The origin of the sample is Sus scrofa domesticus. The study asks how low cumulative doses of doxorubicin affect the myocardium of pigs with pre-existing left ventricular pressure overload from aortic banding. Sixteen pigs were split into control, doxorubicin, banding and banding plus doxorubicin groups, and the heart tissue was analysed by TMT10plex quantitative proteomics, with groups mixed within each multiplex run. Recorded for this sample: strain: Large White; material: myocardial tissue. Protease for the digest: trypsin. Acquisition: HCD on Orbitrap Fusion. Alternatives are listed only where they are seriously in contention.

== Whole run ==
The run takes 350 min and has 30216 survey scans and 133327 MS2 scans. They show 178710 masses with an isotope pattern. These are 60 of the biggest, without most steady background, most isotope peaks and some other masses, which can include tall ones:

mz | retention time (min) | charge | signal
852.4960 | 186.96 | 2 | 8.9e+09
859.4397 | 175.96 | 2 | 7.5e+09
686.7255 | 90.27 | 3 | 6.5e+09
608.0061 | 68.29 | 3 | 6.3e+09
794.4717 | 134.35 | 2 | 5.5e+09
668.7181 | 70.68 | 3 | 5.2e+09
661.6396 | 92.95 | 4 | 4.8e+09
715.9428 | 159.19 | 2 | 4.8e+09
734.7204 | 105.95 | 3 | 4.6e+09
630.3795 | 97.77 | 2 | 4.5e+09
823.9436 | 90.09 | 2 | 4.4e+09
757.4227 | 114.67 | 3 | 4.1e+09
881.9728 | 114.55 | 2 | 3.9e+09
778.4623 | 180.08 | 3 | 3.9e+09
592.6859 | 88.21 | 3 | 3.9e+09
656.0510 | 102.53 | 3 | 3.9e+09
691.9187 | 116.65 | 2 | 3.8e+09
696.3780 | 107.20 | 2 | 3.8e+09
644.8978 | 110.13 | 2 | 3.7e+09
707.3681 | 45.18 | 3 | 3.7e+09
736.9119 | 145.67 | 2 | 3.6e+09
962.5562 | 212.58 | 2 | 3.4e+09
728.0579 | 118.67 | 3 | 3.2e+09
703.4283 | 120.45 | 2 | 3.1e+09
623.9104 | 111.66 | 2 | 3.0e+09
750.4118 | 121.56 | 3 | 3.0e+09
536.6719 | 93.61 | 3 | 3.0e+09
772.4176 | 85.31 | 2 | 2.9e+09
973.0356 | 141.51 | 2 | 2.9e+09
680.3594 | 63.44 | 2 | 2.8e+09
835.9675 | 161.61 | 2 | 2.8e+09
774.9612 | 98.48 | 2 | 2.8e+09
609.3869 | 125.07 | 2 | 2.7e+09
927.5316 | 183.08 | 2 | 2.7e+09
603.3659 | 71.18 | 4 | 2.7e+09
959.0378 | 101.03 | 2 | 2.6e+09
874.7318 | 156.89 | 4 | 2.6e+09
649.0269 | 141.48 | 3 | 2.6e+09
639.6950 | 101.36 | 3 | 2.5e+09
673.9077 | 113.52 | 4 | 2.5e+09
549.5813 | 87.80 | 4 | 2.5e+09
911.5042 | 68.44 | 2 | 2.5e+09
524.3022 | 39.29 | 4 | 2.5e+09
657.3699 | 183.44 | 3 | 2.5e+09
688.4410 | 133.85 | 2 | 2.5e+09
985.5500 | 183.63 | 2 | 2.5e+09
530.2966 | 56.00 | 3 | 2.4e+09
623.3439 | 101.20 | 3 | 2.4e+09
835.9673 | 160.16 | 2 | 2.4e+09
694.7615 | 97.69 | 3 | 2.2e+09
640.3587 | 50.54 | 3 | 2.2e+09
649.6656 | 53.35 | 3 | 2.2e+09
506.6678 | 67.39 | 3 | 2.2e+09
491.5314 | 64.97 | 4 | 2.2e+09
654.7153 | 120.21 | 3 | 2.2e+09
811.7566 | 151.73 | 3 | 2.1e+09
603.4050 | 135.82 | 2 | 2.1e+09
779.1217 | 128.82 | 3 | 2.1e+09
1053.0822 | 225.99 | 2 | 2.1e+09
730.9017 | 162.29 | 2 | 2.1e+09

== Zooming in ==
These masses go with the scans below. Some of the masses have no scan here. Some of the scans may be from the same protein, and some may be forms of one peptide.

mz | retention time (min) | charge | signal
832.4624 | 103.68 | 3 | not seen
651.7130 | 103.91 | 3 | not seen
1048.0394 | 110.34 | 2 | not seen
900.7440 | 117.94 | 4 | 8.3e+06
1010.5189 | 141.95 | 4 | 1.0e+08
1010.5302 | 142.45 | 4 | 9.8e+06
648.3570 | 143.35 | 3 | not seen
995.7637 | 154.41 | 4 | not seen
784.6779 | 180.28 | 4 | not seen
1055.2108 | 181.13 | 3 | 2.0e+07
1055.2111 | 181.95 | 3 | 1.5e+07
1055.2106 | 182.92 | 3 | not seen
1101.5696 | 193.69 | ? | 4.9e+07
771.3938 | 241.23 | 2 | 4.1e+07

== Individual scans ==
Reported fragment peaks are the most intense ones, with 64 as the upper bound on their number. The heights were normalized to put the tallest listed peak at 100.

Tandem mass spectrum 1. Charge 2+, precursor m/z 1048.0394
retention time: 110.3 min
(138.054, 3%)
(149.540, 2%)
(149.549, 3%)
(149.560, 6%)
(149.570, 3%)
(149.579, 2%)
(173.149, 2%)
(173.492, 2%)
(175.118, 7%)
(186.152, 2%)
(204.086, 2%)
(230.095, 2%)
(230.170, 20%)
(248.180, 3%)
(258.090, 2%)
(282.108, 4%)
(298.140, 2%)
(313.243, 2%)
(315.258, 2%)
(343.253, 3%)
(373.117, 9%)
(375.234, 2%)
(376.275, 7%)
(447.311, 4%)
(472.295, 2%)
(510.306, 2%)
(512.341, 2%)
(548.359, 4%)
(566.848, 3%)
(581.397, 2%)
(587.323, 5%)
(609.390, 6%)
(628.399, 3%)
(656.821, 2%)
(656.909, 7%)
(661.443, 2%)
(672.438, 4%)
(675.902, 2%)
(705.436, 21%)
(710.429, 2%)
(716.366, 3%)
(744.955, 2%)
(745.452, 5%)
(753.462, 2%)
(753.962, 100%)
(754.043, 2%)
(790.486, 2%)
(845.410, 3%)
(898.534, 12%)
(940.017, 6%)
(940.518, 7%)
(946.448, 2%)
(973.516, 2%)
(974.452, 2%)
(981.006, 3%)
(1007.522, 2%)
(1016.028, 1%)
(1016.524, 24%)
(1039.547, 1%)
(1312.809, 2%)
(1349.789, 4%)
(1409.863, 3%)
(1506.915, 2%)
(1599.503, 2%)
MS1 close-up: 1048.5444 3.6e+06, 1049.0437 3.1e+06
Candidate sequences:
1. (+229.16)-LEEEEEMNAELTAK(+229.16) with an M+1 precursor (0.90)
Peak labels:
cleaved tag	230.17
a1	315.26
b1	343.25
y1	376.28
y2	447.31
b2	472.30
y3	548.36
y4	661.44
y5	790.49

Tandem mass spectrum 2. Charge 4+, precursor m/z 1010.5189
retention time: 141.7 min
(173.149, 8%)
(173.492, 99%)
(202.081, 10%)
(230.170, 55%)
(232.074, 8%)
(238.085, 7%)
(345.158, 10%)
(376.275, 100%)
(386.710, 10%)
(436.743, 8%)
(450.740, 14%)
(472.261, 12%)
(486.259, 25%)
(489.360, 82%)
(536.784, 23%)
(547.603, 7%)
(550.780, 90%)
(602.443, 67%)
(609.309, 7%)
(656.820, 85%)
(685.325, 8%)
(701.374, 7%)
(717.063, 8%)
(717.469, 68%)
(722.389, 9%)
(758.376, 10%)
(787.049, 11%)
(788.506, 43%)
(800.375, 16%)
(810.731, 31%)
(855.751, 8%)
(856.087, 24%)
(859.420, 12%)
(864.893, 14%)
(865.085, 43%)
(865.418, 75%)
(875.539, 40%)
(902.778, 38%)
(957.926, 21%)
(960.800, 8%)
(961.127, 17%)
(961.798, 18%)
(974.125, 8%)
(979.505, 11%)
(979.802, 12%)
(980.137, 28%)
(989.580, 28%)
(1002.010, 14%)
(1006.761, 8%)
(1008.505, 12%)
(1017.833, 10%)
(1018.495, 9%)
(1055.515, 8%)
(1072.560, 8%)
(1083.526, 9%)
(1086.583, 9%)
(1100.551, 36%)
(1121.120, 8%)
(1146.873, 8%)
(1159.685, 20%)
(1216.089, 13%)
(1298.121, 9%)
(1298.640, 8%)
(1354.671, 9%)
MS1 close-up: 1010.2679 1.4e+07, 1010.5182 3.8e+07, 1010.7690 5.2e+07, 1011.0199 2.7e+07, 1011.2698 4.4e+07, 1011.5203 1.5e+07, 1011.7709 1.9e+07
Candidate sequences:
1. (+229.16)-QREEQAEPDGTEDADK(+229.16)SAYLM(+57.02)GLNSADLLK(+229.16) (0.35)
2. (+229.16)-QREEQAEPDGTED(+57.02)ADK(+229.16)SAYLMGLNSADLLK(+229.16) (0.15)
3. (+229.16)-QREEQAEPDGTEDAD(+57.02)K(+229.16)SAYLMGLNSADLLK(+229.16) (0.15)
The fragments leave the site open.
Peak labels, assuming the first:
internal-NS	202.08
cleaved tag	230.17
y1	376.28
b4^2+	386.71
b5^2+	450.74
internal-LM(+57.02)GL	472.26
b6^2+	486.26
y2	489.36
b7^2+	550.78
y3	602.44
b9^2+	656.82
b10^2+	685.33
y4	717.47
y5	788.51
b12^2+	800.38
y6	875.54
b21^3+	960.80
b21^3+ M+1	961.13
b22^3+	979.80
b22^3+ M+1	980.14
y7	989.58
b24^3+	1055.52
a7	1072.56
b7-NH3	1083.53
b7	1100.55
y9	1159.69

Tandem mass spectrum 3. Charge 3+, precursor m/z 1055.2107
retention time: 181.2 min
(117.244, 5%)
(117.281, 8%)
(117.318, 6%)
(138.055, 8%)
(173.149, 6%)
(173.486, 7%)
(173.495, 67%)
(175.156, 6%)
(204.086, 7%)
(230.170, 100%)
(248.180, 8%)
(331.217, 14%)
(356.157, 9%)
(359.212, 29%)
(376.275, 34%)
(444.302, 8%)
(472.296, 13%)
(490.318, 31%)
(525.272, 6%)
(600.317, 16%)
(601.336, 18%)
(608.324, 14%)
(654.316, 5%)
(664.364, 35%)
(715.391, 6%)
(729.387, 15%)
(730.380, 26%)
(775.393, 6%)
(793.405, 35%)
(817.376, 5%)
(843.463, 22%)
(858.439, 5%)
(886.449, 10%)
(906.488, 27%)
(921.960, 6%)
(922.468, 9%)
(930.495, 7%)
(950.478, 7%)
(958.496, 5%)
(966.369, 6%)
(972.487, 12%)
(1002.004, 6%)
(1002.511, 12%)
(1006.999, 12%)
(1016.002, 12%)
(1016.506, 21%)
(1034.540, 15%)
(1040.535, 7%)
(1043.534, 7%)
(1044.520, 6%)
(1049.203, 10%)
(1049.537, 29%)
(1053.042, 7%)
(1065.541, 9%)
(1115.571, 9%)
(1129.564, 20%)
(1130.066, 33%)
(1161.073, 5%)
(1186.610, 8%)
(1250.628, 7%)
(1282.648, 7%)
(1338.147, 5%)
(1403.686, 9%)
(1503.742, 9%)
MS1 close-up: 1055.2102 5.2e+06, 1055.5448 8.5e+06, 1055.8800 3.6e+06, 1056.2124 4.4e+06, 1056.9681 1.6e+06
Candidate sequences:
1. (+229.16)-ELEEISERLEEAGGASSVQIEM(+57.02)NK(+229.16) (0.35)
2. (+229.16)-ELEEISERLEE(+57.02)AGGASSVQIEMNK(+229.16) (0.20)
3. (+229.16)-ELEEISERLEEAGGASSVQIE(+57.02)MNK(+229.16) (0.20)
The fragments leave the site open.
Peak labels, assuming the first:
cleaved tag	230.17
a1	331.22
b1	359.21
y1	376.28
a2	444.30
b2	472.30
y2	490.32
b3	601.34
b8^2+	608.32
b10^2+	729.39
b4	730.38
b5	843.46
b14^2+	886.45
b15^2+	921.96
b15^2+ M+1	922.47
b6	930.50
prec-H2O^3+	1049.20
prec-NH3^3+	1049.54
y17^2+	1053.04
y19^2+	1161.07
y22-NH3^2+	1338.15

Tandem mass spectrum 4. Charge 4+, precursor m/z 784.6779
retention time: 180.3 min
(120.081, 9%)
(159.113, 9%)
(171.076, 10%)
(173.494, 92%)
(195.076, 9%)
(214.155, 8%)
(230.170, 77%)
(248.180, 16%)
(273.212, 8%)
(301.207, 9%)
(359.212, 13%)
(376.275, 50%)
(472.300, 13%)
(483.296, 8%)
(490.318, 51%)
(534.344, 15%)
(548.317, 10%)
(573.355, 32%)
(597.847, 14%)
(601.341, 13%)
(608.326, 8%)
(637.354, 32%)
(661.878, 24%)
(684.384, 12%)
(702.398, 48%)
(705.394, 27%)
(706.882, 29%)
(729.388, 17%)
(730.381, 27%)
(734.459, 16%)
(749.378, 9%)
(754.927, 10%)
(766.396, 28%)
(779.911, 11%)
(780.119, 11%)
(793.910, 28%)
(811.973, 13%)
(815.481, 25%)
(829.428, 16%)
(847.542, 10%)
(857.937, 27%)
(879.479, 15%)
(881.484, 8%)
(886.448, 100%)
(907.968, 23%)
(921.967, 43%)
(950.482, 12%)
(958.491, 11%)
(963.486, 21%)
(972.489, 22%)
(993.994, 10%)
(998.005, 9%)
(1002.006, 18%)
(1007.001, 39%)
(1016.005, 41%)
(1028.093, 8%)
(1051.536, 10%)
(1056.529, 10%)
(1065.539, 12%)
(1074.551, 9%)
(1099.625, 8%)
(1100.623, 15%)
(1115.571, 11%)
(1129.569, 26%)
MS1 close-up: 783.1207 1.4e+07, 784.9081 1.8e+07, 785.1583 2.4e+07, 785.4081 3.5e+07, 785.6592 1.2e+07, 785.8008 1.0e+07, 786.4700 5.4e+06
Candidate sequences:
1. (+229.16)-ELEELSERLEEAGGVTSTQIELNK(+229.16) with an M+3 precursor (0.98)
Peak labels:
cleaved tag	230.17
b1	359.21
y1	376.28
b2	472.30
y2	490.32
b3	601.34
b8^2+	608.33
b10^2+	729.39
b4	730.38
b11^2+	793.91
b12^2+	829.43
b13^2+	857.94
b14^2+	886.45

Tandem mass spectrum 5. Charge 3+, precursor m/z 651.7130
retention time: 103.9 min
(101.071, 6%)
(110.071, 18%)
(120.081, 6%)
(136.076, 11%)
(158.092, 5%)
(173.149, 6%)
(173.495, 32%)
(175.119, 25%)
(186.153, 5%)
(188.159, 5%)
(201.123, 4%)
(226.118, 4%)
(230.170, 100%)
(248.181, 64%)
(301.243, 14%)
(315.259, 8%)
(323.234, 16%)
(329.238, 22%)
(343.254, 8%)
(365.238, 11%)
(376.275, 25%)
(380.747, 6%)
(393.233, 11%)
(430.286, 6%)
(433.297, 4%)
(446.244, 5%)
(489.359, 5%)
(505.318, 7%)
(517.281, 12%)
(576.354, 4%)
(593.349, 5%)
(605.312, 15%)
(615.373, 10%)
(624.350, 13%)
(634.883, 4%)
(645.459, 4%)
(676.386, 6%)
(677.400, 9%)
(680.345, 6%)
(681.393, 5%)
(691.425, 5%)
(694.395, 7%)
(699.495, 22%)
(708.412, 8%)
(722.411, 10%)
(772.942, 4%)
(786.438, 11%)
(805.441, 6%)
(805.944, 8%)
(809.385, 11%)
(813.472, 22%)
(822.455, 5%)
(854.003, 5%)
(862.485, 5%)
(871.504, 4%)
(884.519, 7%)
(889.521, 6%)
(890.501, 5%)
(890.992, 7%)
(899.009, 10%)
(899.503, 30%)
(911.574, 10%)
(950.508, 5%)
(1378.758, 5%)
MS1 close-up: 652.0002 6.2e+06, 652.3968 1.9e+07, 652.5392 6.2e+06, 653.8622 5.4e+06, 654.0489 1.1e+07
Candidate sequences:
1. (+229.16)-LSYTQQLEDLK(+229.16)R with an M+1 precursor (0.99)
Peak labels:
immonium Q	101.07
immonium Y	136.08
y1-NH3	158.09
y1	175.12
cleaved tag	230.17
a1	315.26
y3^2+	323.23
b1	343.25
y4^2+	380.75
b2	430.29
b3	593.35
y3	645.46
b4-H2O	676.39
b4	694.40
y11^2+	805.44
y11^2+ M+1	805.94
b5	822.46
y5	889.52
b6	950.51

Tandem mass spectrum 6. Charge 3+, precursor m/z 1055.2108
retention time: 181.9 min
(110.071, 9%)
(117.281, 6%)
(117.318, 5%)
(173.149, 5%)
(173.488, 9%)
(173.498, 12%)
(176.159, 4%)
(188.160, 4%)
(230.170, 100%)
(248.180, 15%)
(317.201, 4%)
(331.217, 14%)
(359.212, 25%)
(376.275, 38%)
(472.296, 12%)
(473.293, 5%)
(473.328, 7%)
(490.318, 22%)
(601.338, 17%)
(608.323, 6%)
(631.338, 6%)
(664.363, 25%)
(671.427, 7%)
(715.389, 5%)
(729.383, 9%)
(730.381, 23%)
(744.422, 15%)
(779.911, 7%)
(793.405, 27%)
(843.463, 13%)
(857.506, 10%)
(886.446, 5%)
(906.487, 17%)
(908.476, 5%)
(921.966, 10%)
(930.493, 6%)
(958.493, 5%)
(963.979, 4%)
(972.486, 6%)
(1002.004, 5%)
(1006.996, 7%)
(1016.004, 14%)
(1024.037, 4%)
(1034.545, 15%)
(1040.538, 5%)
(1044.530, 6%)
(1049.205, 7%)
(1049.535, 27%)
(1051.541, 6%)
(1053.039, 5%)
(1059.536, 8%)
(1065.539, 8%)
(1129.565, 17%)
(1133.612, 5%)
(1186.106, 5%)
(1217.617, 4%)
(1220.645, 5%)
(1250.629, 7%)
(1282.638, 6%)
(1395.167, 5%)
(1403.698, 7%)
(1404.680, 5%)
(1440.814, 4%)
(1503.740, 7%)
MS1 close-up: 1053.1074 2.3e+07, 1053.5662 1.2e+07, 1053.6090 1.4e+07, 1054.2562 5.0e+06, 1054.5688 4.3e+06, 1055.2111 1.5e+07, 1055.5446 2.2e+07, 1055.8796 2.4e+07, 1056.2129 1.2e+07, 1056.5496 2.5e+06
Candidate sequences:
1. (+229.16)-ELEEISERLEEAGGASSVQIE(+57.02)MNK(+229.16) (0.40)
2. (+229.16)-ELEEISERLEEAGGASSVQIEM(+57.02)NK(+229.16) (0.25)
The fragments leave the site open.
Peak labels, assuming the first:
cleaved tag	230.17
a1	331.22
b1	359.21
y1	376.28
b2	472.30
y2-NH3	473.29
y2	490.32
b3	601.34
b8^2+	608.32
b10^2+	729.38
b4	730.38
b5	843.46
b14^2+	886.45
b15^2+	921.97
b6	930.49
y17-NH3^2+	1044.53
prec-H2O^3+	1049.21
prec-NH3^3+	1049.54
y17^2+	1053.04
b7	1059.54
y20^2+	1217.62

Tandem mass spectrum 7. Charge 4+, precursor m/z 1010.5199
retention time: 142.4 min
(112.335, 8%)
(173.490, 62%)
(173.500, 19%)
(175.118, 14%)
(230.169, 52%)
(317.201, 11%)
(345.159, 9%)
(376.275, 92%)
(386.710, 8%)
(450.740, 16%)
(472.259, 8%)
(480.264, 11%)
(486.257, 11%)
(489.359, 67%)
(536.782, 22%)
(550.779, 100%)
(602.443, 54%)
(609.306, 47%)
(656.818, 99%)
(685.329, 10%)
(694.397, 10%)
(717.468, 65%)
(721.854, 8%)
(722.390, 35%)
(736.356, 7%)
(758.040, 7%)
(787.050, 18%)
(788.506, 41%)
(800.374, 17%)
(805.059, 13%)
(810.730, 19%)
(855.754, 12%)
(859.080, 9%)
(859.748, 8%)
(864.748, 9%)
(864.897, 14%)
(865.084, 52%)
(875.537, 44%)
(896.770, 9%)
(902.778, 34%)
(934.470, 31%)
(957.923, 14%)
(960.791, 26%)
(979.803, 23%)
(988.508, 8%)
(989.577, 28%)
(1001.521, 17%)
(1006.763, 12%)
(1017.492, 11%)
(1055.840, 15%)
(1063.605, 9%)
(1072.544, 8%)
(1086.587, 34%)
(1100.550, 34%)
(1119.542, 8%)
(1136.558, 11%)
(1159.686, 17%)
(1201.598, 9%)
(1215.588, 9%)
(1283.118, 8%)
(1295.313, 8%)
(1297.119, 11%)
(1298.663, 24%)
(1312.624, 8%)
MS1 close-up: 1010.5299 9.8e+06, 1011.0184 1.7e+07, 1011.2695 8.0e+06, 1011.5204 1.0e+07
Candidate sequences:
1. (+229.16)-QREEQAEPDGTEDADK(+229.16)SAYLM(+57.02)GLNSADLLK(+229.16) (0.35)
2. (+229.16)-QREEQAEPDGTED(+57.02)ADK(+229.16)SAYLMGLNSADLLK(+229.16) (0.15)
3. (+229.16)-QREEQAEPDGTEDAD(+57.02)K(+229.16)SAYLMGLNSADLLK(+229.16) (0.15)
The fragments leave the site open.
Peak labels, assuming the first:
cleaved tag	230.17
y1	376.28
b4^2+	386.71
b5^2+	450.74
internal-LM(+57.02)GL	472.26
b6^2+	486.26
y2	489.36
b7^2+	550.78
y3	602.44
b9^2+	656.82
b10^2+	685.33
y4	717.47
y5	788.51
b12^2+	800.37
y6	875.54
b21^3+	960.79
b22^3+	979.80
y7	989.58
b23^3+	1017.49
b7	1100.55
y9	1159.69
b9	1312.62

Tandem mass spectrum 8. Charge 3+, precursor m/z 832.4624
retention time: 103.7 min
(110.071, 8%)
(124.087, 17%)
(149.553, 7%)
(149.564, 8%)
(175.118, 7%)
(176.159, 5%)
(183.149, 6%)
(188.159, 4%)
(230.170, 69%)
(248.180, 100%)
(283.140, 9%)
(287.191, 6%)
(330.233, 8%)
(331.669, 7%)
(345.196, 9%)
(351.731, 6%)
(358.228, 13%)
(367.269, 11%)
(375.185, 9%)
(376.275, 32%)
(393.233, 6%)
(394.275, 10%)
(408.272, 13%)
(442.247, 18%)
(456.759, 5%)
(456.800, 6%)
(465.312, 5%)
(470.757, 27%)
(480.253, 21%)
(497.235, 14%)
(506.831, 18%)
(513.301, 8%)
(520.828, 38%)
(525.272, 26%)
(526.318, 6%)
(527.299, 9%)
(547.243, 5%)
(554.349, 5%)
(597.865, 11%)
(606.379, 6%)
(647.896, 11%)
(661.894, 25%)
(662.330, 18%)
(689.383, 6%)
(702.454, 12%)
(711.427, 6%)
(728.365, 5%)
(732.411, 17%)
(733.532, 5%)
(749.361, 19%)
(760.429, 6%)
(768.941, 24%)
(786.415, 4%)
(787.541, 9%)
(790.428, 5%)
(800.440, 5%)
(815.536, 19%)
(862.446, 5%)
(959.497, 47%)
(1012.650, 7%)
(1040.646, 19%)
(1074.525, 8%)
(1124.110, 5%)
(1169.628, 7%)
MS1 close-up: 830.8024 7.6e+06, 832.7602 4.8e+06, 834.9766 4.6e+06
Candidate sequences: unassigned

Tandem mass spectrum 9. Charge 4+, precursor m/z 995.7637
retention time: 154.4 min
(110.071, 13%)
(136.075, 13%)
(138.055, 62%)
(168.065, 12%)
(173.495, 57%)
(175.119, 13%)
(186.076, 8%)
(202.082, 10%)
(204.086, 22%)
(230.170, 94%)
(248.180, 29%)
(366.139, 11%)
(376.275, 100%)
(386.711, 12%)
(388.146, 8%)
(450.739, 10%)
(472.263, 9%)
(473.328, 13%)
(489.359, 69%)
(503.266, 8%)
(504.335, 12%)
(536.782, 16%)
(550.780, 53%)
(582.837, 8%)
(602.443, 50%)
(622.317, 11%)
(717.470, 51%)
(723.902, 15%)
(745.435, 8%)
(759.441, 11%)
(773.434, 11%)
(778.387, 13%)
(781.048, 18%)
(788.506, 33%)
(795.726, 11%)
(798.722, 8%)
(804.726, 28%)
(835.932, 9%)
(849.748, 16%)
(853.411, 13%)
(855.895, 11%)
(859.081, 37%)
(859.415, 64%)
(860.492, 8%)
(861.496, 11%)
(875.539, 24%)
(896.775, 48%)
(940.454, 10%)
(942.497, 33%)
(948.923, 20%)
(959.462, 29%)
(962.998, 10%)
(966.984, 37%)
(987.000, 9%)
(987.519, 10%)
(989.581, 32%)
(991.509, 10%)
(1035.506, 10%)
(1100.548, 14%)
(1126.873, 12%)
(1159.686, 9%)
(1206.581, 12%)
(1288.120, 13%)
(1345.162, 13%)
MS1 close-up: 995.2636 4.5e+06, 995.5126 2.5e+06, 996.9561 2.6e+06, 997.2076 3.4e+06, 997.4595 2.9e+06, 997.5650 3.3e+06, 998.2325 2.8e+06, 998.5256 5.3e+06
Candidate sequences:
1. (+229.16)-QREEQAEPDGTEDAD(-18.01)K(+229.16)SAYLM(+15.99)GLNSADLLK(+229.16) (0.10)
2. (+229.16)-QREEQAEPD(-18.01)GTEDADK(+229.16)SAYLM(+15.99)GLNSADLLK(+229.16) (0.10)
3. (+229.16)-QREEQAEPDGTED(-18.01)ADK(+229.16)SAYLM(+15.99)GLNSADLLK(+229.16) (0.10)
4. (+229.16)-QREEQAEPDGTE(-18.01)DADK(+229.16)SAYLM(+15.99)GLNSADLLK(+229.16) (0.05)
The fragments leave the site open.
Peak labels, assuming the first:
immonium Y	136.08
cleaved tag	230.17
y1	376.28
b4^2+	386.71
internal-NSAD	388.15
b5^2+	450.74
y2	489.36
b7^2+	550.78
y3	602.44
y4	717.47
y5	788.51
y6	875.54
y7	989.58
prec-NH3^4+	991.51
b7	1100.55
b27^3+	1126.87
y9	1159.69

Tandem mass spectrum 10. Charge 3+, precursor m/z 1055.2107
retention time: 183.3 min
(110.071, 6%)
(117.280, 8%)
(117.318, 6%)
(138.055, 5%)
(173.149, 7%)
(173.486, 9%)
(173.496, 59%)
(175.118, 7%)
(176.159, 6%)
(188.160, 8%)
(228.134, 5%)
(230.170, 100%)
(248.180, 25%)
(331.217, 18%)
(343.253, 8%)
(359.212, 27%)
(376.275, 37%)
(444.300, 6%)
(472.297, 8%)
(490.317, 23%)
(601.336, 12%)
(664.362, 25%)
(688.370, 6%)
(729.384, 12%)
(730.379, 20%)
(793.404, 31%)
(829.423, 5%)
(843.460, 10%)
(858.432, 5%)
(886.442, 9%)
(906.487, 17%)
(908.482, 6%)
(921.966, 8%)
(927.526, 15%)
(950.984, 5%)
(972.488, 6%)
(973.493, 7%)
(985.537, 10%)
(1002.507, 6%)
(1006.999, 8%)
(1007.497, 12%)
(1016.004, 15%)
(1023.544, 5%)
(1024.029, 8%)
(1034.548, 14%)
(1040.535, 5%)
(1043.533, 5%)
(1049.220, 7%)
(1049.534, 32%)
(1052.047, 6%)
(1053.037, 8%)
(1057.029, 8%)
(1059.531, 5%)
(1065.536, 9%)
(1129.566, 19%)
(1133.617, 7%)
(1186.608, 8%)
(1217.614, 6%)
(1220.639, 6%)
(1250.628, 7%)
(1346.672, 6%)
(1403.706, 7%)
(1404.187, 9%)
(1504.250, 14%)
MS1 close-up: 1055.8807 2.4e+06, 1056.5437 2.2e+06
Candidate sequences:
1. (+229.16)-ELEEISERLEEAGGASSVQIEM(+57.02)NK(+229.16) (0.35)
2. (+229.16)-ELEEISERLEEAGGASSVQIE(+57.02)MNK(+229.16) (0.35)
The fragments leave the site open.
Peak labels, assuming the first:
cleaved tag	230.17
a1	331.22
b1	359.21
y1	376.28
a2	444.30
b2	472.30
y2	490.32
b3	601.34
b10^2+	729.38
b4	730.38
b12^2+	829.42
b5	843.46
b14^2+	886.44
b15^2+	921.97
prec-H2O^3+	1049.22
prec-NH3^3+	1049.53
y17^2+	1053.04
b7	1059.53
y20^2+	1217.61
y22^2+	1346.67

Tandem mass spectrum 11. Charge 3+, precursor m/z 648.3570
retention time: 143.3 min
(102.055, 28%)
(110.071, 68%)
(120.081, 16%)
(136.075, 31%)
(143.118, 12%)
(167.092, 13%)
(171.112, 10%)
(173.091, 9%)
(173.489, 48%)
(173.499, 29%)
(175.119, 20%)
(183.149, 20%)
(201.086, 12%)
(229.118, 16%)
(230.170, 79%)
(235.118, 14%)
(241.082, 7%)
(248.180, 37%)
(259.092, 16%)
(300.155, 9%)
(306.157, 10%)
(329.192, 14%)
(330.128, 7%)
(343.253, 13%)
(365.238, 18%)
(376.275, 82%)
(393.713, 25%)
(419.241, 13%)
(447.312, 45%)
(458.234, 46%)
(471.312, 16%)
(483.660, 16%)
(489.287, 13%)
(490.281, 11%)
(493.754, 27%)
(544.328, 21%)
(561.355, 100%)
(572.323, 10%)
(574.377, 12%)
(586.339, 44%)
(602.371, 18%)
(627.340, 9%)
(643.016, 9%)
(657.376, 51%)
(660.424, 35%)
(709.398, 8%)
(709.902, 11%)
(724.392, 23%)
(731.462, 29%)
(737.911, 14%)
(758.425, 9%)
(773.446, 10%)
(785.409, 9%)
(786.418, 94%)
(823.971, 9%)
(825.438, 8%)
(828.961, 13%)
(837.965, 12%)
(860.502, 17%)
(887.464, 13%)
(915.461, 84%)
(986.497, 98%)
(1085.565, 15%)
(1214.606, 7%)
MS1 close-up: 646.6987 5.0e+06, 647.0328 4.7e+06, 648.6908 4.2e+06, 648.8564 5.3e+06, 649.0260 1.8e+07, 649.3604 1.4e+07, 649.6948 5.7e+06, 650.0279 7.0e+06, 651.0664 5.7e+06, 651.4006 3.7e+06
Candidate sequences:
1. (+229.16)-LQEAEEGVEAAHAK(+229.16) with an M+3 precursor (0.99)
Peak labels:
immonium E	102.06
immonium H	110.07
cleaved tag	230.17
internal-VEA	300.16
internal-EAE	330.13
b1	343.25
y1	376.28
y6-H2O^2+	419.24
y2	447.31
b2	471.31
b7	986.50
b8	1085.57
b9	1214.61

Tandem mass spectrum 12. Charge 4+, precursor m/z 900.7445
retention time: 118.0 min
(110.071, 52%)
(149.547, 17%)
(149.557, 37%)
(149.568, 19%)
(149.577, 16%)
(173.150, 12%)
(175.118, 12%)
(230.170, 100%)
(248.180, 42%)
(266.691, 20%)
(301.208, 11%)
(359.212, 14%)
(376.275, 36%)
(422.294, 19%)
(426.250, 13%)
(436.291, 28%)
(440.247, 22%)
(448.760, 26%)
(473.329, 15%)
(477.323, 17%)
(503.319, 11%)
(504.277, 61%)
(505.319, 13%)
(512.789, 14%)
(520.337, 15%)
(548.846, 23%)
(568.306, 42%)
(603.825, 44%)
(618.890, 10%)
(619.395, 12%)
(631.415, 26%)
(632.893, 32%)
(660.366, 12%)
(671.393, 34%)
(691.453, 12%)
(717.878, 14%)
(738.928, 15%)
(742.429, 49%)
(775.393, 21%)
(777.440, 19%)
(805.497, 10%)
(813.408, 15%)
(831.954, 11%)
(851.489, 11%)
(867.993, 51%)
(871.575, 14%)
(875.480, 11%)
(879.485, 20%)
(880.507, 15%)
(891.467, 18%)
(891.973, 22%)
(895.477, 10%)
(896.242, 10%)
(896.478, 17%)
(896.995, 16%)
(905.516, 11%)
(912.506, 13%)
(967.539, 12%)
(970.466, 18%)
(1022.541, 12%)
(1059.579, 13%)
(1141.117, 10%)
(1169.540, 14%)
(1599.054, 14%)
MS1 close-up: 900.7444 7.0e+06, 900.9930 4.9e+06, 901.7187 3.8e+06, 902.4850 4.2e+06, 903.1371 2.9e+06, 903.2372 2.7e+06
Candidate sequences:
1. (+229.16)-ALQEAHQQALGDLQAEEDRVSALAK(+229.16)AK(+229.16) + a sodium ion in place of a proton (+21.982 Da) (site open) (0.40)
Peak labels:
immonium H	110.07
cleaved tag	230.17
b1	301.21
y1	376.28
b6^2+	440.25
b7^2+	504.28
b8^2+	568.31
b9^2+	603.83
b10^2+	660.37
b4	671.39
b5	742.43
a6	851.49
b6	879.49
prec-H2O^4+	896.24

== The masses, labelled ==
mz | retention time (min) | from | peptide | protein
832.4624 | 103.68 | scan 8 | unknown | -
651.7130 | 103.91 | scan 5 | (+229.16)-LSYTQQLEDLK(+229.16)R with an M+1 precursor | a variant or close relative of MYH7
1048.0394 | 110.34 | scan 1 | (+229.16)-LEEEEEMNAELTAK(+229.16) with an M+1 precursor | a variant or close relative of MYH7
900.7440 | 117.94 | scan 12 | (+229.16)-ALQEAHQQALGDLQAEEDRVSALAK(+229.16)AK(+229.16), carrying a sodium ion in place of a proton (+21.982 Da) at an undetermined site (only a guess) | a variant or close relative of MYH7, if the peptide is right
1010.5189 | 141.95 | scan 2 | (+229.16)-QREEQAEPDGTEDADK(+229.16)SAYLM(+57.02)GLNSADLLK(+229.16) (only a guess) | a variant or close relative of MYH7, if the peptide is right
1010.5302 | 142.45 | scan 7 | (+229.16)-QREEQAEPDGTEDADK(+229.16)SAYLM(+57.02)GLNSADLLK(+229.16) (only a guess) | a variant or close relative of MYH7, if the peptide is right
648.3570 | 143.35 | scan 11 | (+229.16)-LQEAEEGVEAAHAK(+229.16) with an M+3 precursor | a variant or close relative of MYH7
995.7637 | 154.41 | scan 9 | (+229.16)-QREEQAEPDGTEDAD(-18.01)K(+229.16)SAYLM(+15.99)GLNSADLLK(+229.16) (only a guess) | a variant or close relative of MYH7, if the peptide is right
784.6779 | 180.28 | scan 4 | (+229.16)-ELEELSERLEEAGGVTSTQIELNK(+229.16) with an M+3 precursor | a variant or close relative of MYH7
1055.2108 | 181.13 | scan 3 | (+229.16)-ELEEISERLEEAGGASSVQIEM(+57.02)NK(+229.16) (only a guess) | a variant or close relative of MYH7, if the peptide is right
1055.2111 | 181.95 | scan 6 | (+229.16)-ELEEISERLEEAGGASSVQIE(+57.02)MNK(+229.16) (only a guess) | a variant or close relative of MYH7, if the peptide is right
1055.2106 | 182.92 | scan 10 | (+229.16)-ELEEISERLEEAGGASSVQIEM(+57.02)NK(+229.16) (only a guess) | a variant or close relative of MYH7, if the peptide is right
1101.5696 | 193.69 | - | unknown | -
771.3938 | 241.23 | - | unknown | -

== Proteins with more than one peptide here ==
- Scans 1, 4, 5 and 11: 4 peptides of Myosin-7 (MYH7, P79293) or of its close relatives. Scans 2, 3, 6, 7, 9, 10 and 12 may belong here too.